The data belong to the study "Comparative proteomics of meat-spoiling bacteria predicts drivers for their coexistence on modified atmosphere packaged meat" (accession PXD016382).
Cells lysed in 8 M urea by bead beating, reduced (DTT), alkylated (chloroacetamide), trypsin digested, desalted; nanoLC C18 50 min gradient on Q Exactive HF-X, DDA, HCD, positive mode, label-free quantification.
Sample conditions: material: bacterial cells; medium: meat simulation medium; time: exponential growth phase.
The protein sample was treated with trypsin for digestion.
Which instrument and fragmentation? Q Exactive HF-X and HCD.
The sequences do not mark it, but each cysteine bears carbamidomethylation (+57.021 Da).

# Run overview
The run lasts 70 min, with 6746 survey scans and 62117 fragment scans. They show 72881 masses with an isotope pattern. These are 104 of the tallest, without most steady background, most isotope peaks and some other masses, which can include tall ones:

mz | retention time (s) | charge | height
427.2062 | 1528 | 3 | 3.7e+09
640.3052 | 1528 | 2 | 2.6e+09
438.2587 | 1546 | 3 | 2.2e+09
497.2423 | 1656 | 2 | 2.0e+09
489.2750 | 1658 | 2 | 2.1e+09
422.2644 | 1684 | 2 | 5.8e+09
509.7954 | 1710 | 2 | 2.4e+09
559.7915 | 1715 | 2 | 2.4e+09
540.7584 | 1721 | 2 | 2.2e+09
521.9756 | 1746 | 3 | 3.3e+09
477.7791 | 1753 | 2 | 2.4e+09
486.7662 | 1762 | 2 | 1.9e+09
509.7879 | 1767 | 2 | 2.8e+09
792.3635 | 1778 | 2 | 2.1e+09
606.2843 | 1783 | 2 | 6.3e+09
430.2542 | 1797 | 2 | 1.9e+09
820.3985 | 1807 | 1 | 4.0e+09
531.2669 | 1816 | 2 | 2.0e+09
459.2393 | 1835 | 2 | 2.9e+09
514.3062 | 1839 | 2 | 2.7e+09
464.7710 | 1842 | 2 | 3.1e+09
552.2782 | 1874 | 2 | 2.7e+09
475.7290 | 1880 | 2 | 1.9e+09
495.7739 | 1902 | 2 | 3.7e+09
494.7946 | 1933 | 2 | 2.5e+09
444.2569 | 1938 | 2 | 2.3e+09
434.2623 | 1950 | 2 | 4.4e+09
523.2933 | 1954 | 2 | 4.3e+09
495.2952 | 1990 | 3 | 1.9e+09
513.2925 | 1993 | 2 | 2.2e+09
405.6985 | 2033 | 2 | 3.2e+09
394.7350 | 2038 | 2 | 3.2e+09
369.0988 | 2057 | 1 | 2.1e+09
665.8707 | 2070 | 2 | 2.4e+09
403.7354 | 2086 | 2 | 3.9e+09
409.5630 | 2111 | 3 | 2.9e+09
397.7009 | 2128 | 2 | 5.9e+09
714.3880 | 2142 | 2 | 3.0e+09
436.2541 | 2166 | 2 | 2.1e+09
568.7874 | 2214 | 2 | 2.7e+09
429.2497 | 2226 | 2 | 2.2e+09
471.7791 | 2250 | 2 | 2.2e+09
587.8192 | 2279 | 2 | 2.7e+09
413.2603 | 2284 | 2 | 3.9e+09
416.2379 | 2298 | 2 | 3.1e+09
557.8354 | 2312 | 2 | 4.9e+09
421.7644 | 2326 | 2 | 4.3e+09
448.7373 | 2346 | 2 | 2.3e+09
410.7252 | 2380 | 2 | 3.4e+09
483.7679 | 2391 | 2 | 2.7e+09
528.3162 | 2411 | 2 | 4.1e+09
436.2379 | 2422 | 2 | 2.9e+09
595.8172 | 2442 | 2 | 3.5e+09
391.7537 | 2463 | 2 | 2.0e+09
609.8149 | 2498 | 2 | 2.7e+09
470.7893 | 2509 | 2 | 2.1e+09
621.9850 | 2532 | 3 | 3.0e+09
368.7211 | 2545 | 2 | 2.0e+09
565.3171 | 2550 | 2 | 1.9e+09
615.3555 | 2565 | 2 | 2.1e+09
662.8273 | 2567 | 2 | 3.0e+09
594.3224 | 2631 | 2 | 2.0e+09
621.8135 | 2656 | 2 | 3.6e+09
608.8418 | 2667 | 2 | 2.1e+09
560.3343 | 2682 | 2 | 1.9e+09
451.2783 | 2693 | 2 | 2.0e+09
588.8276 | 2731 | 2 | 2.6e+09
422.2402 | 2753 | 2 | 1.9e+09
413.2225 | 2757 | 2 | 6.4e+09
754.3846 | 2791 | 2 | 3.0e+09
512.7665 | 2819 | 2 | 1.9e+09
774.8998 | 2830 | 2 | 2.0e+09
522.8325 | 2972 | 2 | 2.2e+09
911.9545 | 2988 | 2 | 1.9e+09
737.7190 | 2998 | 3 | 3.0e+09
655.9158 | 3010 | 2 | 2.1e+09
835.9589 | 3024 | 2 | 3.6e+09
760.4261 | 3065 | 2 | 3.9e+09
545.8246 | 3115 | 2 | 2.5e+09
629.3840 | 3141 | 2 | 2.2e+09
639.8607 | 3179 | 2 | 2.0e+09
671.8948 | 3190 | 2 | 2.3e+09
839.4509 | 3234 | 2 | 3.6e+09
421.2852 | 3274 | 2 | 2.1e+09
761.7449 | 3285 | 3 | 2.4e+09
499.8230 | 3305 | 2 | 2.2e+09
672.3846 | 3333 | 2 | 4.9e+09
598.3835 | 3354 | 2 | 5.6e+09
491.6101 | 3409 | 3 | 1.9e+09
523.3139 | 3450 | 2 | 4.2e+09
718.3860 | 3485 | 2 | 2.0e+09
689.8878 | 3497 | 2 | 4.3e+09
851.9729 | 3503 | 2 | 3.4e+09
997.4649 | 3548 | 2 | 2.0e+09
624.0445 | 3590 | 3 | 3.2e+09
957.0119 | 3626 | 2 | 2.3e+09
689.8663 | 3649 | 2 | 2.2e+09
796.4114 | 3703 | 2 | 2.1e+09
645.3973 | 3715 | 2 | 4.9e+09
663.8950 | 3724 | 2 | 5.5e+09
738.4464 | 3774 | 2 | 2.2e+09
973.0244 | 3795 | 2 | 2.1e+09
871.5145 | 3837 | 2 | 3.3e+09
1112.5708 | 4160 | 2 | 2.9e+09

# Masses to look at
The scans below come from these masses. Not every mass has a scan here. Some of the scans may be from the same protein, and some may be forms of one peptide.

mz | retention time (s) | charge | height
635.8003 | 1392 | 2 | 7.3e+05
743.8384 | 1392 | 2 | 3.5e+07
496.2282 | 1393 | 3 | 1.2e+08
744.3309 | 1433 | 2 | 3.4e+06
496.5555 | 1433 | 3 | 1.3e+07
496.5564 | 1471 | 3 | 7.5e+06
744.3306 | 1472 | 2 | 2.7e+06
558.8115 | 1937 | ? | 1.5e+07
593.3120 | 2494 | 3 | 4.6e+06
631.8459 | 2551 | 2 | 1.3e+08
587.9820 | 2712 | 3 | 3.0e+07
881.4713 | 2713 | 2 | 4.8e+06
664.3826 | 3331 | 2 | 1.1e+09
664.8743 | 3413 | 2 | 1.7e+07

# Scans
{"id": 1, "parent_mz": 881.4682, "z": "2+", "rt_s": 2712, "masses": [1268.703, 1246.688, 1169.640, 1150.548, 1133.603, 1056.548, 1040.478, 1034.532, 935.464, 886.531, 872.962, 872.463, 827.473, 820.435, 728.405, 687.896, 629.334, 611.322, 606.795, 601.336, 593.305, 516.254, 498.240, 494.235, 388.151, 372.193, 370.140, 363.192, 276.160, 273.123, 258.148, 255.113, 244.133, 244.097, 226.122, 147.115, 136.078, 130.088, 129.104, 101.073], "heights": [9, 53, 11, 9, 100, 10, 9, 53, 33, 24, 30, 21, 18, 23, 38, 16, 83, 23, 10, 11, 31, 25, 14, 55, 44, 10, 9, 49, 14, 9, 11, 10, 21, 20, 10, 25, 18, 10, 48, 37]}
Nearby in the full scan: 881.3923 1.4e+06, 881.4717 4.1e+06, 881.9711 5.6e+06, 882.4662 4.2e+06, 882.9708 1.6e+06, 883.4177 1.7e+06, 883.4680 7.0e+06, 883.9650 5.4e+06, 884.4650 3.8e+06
Peak assignments:
101.073  Q immonium
129.104  y1-H2O
130.088  y1-NH3
147.115  y1
244.097  int QD
244.133  int DK
255.113  b3-H2O
258.148  y2-H2O
273.123  b3
276.160  y2
363.192  y3
370.140  b4-H2O
372.193  int QDK
388.151  b4
494.235  y4
498.240  b5-H2O
516.254  b5
593.305  y5
601.336  a6
611.322  b6-H2O
629.334  b6
687.896  y12 2+
728.405  b7
820.435  y7
827.473  b8
872.463  prec-H2O 2+
872.962  prec-NH3 2+
935.464  y8
1034.532  y9
1056.548  b10
1133.603  y10
1169.640  b11
1246.688  y11
1268.703  b12
Putative peptide: GSQDKIVVDNIVMSEK
Certainty: very high
Next best: none found

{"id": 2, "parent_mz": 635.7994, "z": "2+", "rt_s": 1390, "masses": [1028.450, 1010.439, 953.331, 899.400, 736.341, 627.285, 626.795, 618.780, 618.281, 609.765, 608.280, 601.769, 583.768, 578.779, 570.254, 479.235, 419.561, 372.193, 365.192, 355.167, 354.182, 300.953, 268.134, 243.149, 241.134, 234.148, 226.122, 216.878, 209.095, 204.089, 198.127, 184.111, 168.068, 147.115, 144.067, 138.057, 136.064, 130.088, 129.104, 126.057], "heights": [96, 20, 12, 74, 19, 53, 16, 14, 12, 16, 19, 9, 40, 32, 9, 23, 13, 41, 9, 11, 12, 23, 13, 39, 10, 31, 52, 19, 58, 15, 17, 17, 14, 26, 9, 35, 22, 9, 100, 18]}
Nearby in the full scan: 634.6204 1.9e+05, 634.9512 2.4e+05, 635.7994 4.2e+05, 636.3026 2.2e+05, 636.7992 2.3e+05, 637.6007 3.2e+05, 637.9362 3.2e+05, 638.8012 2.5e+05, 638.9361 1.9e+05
Peak assignments:
129.104  y1-H2O
130.088  y1-NH3
147.115  y1
226.122  b2-NH3
234.148  y2
243.149  b2
354.182  b3-H2O
355.167  b3-NH3
365.192  y3
372.193  b3
479.235  y4
578.779  y9 2+
608.280  y5
626.795  prec-H2O 2+
627.285  prec-NH3 2+
736.341  y6
899.400  y7
1010.439  y8-H2O
1028.450  y8
Putative peptide: NKEYQENMSK
Certainty: very high
Next best: none found

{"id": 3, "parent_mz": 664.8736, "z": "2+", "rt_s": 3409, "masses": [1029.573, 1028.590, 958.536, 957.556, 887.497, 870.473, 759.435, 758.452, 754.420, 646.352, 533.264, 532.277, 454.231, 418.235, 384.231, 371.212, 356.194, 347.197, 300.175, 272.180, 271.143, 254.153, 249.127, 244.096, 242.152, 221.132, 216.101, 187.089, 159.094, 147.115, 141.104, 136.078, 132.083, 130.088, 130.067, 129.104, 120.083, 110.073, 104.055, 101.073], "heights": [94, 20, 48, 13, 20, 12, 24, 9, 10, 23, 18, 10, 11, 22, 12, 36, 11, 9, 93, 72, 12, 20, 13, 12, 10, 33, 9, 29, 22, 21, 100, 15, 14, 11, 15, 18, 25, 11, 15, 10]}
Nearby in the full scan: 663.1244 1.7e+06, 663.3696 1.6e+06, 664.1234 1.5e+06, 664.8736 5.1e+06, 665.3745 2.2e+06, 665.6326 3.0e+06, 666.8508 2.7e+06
Peak assignments:
101.073  Q immonium
129.104  y1-H2O
130.088  y1-NH3
147.115  y1
159.094  W immonium
242.152  int QL
271.143  int AAQ
272.180  a2
300.175  b2
347.197  y3
371.212  b3
384.231  int AAQL
418.235  y4
533.264  y5
646.352  y6
759.435  y7
870.473  y8-NH3
887.497  y8
958.536  y9
1029.573  y10
Putative peptide: LWAAQLIN(+0.98)AAEK
Certainty: very high
Next best: none found

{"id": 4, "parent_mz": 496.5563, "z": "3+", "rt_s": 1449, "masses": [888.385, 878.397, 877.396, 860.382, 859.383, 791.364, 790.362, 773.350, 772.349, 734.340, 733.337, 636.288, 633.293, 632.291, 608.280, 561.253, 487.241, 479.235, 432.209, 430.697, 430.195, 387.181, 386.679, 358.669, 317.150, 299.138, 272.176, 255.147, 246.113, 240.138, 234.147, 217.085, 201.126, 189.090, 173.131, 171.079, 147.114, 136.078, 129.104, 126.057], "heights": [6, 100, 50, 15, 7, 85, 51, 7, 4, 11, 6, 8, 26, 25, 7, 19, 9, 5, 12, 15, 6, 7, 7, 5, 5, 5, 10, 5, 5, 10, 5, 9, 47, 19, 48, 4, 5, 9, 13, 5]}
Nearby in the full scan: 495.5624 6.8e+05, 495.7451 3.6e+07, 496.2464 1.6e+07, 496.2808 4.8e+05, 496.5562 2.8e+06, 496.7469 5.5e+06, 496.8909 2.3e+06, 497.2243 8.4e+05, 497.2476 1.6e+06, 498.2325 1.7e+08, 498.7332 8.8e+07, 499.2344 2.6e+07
Relative to scan 2, the neutral mass is about 217.06 Da heavier. The peaks in common include that scan's y1, y2, y4 and y5.
Peak assignments:
129.104  y1-H2O
136.078  Y immonium
147.114  y1
189.090  a2
217.085  b2
234.147  y2
479.235  y4
608.280  y5
636.288  y10 2+
Putative peptide: SEN(+0.98)KEYQENMSK
Certainty: moderate
Next best: SENKEYQ(+0.98)ENMSK (very low)

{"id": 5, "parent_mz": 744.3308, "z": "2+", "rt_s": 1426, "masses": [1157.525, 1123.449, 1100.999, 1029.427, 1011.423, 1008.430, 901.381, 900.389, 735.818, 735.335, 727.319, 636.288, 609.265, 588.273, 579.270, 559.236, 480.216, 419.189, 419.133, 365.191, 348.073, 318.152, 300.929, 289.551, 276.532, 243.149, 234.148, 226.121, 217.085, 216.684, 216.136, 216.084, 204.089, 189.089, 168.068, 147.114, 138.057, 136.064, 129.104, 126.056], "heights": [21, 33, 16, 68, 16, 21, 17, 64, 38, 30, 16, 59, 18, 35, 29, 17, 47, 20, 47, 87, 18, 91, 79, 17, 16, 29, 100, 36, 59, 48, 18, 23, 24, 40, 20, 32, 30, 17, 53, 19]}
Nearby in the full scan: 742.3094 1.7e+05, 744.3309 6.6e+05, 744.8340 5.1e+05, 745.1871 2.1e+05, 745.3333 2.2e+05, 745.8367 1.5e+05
Compared with scan 2, this peptide measures about 217.06 Da heavier. Shared peaks include scan 2's y1, y2 and y3.
Peak assignments:
129.104  y1-H2O
147.114  y1
189.089  a2
216.136  y2-H2O
217.085  b2
234.148  y2
243.149  int NK
365.191  y3
480.216  y4
579.270  y9 2+
588.273  b5
609.265  y5
636.288  y10 2+
735.335  prec-H2O 2+
735.818  prec-NH3 2+
900.389  y7
1008.430  b8
1011.423  y8-H2O
1029.427  y8
1123.449  b9
1157.525  y9
Putative peptide: SENKEYQEN(+0.98)MSK
Certainty: very high
Next best: none found

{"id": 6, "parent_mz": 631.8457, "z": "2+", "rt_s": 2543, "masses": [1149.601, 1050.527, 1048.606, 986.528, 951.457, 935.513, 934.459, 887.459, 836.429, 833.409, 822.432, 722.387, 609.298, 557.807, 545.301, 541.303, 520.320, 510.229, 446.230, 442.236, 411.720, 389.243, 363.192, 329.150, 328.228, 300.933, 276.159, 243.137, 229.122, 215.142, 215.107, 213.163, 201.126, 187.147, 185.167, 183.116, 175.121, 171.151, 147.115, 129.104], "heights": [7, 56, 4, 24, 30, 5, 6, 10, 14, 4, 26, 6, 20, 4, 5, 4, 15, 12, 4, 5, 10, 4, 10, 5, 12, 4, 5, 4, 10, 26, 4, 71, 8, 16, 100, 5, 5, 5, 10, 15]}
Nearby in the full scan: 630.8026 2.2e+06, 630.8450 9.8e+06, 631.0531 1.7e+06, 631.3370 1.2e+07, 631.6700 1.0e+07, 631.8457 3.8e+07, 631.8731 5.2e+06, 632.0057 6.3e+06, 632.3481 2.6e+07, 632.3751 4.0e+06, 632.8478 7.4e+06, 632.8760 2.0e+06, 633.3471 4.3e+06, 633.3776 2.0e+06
Against scan 1, the neutral mass is about 499.25 Da lighter. Recurring here: that scan's y1, y2 and y3.
Peak assignments:
129.104  y1-H2O
147.115  y1
185.167  a2
213.163  b2
215.107  int VD
276.159  y2
329.150  int VDN
363.192  y3
442.236  int VDNI
446.230  y4-CH4SO
510.229  y4
541.303  b5
545.301  y5-CH4SO
609.298  y5
722.387  y6
836.429  y7
887.459  y8-CH4SO
951.457  y8
986.528  y9-CH4SO
1050.527  y9
1149.601  y10
Putative peptide: IVVDNIVM(+15.99)SEK
Certainty: very high
Next best: none found

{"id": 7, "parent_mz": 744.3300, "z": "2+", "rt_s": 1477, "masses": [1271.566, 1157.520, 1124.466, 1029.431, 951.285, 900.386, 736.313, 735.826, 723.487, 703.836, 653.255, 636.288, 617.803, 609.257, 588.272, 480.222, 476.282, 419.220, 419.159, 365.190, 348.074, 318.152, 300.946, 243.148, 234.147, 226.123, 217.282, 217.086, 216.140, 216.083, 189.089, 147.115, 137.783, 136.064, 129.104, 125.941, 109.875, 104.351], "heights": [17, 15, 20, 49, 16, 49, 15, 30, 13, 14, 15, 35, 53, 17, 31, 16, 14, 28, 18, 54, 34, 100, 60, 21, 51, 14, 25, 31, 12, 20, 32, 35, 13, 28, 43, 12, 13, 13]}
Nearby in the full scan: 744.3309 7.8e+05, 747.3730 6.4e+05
Same precursor as scan 5. Recurring here: that scan's y2, y3, y4, y5, y7, y8, y9 and y10 2+.
Peak assignments:
129.104  y1-H2O
147.115  y1
189.089  a2
216.140  y2-H2O
217.086  b2
234.147  y2
243.148  int NK
365.190  y3
480.222  y4
588.272  b5
609.257  y5
636.288  y10 2+
735.826  prec-NH3 2+
900.386  y7
1029.431  y8
1157.520  y9
1271.566  y10
Putative peptide: SENKEYQEN(+0.98)MSK
Certainty: very high
Next best: none found

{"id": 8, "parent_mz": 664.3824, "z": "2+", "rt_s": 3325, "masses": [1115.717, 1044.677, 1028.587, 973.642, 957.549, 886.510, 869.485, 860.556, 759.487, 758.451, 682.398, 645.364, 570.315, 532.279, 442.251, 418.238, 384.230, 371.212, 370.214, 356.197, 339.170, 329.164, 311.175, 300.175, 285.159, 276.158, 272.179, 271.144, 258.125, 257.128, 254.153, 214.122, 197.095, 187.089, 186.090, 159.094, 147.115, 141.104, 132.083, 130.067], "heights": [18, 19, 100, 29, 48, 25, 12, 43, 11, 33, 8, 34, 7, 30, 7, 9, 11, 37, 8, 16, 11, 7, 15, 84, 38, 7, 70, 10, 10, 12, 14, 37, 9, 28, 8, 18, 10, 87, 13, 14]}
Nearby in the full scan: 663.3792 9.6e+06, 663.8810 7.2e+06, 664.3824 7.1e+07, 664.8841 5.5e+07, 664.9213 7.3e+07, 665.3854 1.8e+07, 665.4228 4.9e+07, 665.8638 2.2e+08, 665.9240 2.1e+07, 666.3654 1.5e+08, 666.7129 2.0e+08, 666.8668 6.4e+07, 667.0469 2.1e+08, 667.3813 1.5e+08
Compared with scan 3, the neutral mass is about 0.98 Da lighter. Recurring here: that scan's b2, b3, y1 and y4. Moved by the same mass: scan 3's y5 to 532.279, y6 to 645.364, y7 to 758.451, y8 to 886.510, y9 to 957.549.
Peak assignments:
147.115  y1
159.094  W immonium
186.090  int NA
257.128  int NAA
258.125  int WA
271.144  int AAQ
272.179  a2
276.158  y2
300.175  b2
329.164  int WAA
370.214  int INAA
371.212  b3
384.230  int AAQL
418.238  y4
442.251  b4
532.279  y5
570.315  b5
645.364  y6
758.451  y7
869.485  y8-NH3
886.510  y8
957.549  y9
1028.587  y10
Putative peptide: LWAAQLINAAEK
Certainty: very high
Next best: none found
Probable co-eluting peptide: VNAAITTTLLLAK/2 at m/z 664.92, with b2 214.122, b3 285.159, b4 356.197, y8 860.556, y9 973.642, y10 1044.677, y11 1115.717

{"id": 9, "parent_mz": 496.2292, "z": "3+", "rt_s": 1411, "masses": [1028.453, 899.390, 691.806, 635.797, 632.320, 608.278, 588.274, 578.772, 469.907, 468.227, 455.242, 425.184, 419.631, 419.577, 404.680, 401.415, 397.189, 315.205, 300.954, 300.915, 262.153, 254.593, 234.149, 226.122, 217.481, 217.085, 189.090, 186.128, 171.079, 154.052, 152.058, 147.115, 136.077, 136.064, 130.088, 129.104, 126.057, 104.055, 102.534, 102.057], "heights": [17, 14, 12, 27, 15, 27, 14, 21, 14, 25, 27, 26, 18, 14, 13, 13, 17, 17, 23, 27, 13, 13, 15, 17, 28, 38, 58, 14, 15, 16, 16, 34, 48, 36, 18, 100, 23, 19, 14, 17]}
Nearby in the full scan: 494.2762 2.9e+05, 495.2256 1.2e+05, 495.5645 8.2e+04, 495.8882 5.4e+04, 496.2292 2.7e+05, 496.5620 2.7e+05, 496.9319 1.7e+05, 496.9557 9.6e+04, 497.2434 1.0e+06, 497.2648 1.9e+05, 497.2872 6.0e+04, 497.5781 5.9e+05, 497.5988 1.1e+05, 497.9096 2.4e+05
Against scan 7, this peptide measures about 0.98 Da lighter. The peaks in common include that scan's b2, b5, y1 and y2. Shifted by that mass, divided by the ion's charge: that scan's y5 to 608.278, y7 to 899.390, y8 to 1028.453, y10 2+ to 635.797.
Peak assignments:
102.057  E immonium
104.055  M immonium
129.104  y1-H2O
130.088  y1-NH3
136.077  Y immonium
147.115  y1
189.090  a2
217.085  b2
234.149  y2
578.772  y9 2+
588.274  b5
608.278  y5
635.797  y10 2+
691.806  y11-NH3 2+
899.390  y7
1028.453  y8
Putative peptide: SENKEYQENMSK
Certainty: very high
Next best: none found

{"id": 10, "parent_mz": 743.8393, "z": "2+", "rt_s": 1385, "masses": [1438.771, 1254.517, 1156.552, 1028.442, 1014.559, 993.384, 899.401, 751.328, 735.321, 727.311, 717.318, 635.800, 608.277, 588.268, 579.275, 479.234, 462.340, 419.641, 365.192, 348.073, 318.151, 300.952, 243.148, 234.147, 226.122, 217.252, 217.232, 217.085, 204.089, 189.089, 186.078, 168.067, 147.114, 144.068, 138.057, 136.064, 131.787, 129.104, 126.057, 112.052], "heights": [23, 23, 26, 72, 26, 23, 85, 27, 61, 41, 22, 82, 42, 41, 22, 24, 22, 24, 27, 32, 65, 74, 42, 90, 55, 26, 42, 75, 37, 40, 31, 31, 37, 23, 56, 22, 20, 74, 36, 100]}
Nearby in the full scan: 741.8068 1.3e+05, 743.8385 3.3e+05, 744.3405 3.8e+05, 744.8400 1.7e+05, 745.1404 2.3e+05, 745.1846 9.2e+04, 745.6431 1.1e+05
Same neutral mass as scan 9, in a different charge state and at about the same time. The peaks in common include scan 9's b2, b5, y1, y2, y5, y7, y8 and y10 2+.
Peak assignments:
129.104  y1-H2O
147.114  y1
189.089  a2
217.085  b2
234.147  y2
243.148  int NK
365.192  y3
479.234  y4
588.268  b5
608.277  y5
635.800  y10 2+
735.321  prec-NH3 2+
751.328  b6
899.401  y7
1028.442  y8
1156.552  y9
Putative peptide: SENKEYQENMSK
Certainty: very high
Next best: none found

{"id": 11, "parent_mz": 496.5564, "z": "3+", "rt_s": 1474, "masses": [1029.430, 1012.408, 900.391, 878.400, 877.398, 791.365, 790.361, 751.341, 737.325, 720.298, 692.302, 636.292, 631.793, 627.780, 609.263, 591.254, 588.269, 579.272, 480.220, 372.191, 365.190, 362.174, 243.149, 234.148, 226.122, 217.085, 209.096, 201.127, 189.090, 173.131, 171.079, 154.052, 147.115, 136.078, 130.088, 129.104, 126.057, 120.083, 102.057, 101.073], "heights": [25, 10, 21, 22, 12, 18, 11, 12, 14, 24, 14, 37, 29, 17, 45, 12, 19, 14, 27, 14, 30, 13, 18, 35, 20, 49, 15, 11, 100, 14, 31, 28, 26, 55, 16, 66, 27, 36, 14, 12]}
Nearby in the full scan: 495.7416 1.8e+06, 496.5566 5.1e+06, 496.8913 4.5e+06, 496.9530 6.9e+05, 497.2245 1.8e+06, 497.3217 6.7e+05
Same neutral mass as scan 5, at another charge. The peaks in common include that scan's y2, y3, y4, y5, y7, y8, y9 2+ and y10 2+.
Peak assignments:
101.073  Q immonium
102.057  E immonium
129.104  y1-H2O
130.088  y1-NH3
136.078  Y immonium
147.115  y1
189.090  a2
217.085  b2
234.148  y2
243.149  int NK
365.190  y3
372.191  int ENK
480.220  y4
579.272  y9 2+
588.269  b5
591.254  y5-H2O
609.263  y5
627.780  y10-NH3 2+
636.292  y10 2+
692.302  y11-NH3 2+
720.298  y6-NH3
737.325  y6
751.341  b6
900.391  y7
1012.408  y8-NH3
1029.430  y8
Putative peptide: SENKEYQEN(+0.98)MSK
Certainty: very high
Next best: none found

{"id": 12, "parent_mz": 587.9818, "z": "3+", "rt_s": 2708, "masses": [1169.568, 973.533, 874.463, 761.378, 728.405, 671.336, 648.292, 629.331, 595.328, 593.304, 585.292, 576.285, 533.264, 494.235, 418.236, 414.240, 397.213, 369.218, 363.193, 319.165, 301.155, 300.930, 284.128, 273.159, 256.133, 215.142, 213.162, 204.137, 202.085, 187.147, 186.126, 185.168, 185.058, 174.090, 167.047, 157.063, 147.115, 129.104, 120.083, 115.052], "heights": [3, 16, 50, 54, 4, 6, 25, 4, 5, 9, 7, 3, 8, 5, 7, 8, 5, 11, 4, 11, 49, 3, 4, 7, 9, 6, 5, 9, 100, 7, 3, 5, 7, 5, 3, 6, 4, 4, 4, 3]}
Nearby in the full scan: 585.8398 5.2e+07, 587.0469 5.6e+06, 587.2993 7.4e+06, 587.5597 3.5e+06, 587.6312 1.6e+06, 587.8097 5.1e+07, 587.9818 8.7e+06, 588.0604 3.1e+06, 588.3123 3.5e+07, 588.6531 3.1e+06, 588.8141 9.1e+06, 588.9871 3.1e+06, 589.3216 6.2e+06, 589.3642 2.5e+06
The same neutral mass as scan 1, in a different charge state and at about the same time. Shared peaks include that scan's b6, b7, y1, y3, y4 and y5.
Peak assignments:
129.104  y1-H2O
147.115  y1
363.193  y3
414.240  b8 2+
494.235  y4
593.304  y5
629.331  b6
728.405  b7
Putative peptide: GSQDKIVVDNIVMSEK
Certainty: high
Next best: none found

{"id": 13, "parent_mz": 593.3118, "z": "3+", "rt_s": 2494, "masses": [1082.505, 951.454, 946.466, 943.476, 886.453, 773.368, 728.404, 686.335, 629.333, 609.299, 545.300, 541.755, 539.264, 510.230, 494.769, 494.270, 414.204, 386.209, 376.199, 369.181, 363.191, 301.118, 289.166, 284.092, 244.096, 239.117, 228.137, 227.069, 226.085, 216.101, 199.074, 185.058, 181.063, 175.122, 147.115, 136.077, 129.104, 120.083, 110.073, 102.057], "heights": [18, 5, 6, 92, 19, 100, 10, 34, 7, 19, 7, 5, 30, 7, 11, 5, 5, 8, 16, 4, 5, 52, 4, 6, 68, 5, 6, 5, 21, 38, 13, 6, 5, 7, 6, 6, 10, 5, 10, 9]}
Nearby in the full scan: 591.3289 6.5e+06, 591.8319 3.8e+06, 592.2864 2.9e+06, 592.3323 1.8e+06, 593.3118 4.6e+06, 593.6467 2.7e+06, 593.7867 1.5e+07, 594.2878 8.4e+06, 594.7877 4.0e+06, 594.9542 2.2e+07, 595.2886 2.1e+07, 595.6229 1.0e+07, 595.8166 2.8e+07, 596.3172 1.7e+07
Against scan 12, this peptide measures about 15.99 Da heavier. Shared peaks include that scan's b6, b7, y1 and y3. Moved by the same mass: scan 12's y4 to 510.230, y5 to 609.299.
Peak assignments:
102.057  E immonium
129.104  y1-H2O
147.115  y1
363.191  y3
510.230  y4
545.300  y5-CH4SO
609.299  y5
629.333  b6
728.404  b7
951.454  y8
Putative peptide: GSQDKIVVDNIVM(+15.99)SEK
Certainty: high
Next best: none found
Probable co-eluting peptide: NEGLSFYSNR/2 at m/z 593.78, with y1 175.122, b2 244.096, y2 289.166, b3 301.118, y3 376.199, b4 414.204, y4 539.264, y5 686.335, y6 773.368, y7 886.453, y8 943.476

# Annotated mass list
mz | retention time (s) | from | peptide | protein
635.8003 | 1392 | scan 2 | NKEYQENMSK | FMN-binding protein (A0AAW8RBX1)
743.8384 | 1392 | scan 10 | SENKEYQENMSK | FMN-binding protein (A0AAW8RBX1)
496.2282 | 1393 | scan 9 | SENKEYQENMSK | FMN-binding protein (A0AAW8RBX1)
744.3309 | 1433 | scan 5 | SENKEYQEN(+0.98)MSK | FMN-binding protein (A0AAW8RBX1)
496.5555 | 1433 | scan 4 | SEN(+0.98)KEYQENMSK (uncertain) | FMN-binding protein (A0AAW8RBX1), if the peptide is right
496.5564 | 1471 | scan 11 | SENKEYQEN(+0.98)MSK | FMN-binding protein (A0AAW8RBX1)
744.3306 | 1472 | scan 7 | SENKEYQEN(+0.98)MSK | FMN-binding protein (A0AAW8RBX1)
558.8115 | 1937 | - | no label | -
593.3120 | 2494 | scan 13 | GSQDKIVVDNIVM(+15.99)SEK | FMN-binding protein (A0AAW8RBX1)
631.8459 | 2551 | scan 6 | IVVDNIVM(+15.99)SEK | FMN-binding protein (A0AAW8RBX1)
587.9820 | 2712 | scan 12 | GSQDKIVVDNIVMSEK | FMN-binding protein (A0AAW8RBX1)
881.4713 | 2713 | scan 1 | GSQDKIVVDNIVMSEK | FMN-binding protein (A0AAW8RBX1)
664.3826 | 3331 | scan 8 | LWAAQLINAAEK | FMN-binding protein (A0AAW8RBX1)
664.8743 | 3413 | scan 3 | LWAAQLIN(+0.98)AAEK | FMN-binding protein (A0AAW8RBX1)

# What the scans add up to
- Scans 1, 2, 3, 5, 6, 7, 8, 9, 10, 11, 12 and 13: 5 peptides of FMN-binding protein (MX635_08755, A0AAW8RBX1). These scans cover residues 231-242 and 283-310 of its 311 residues. Scan 4 may belong here too.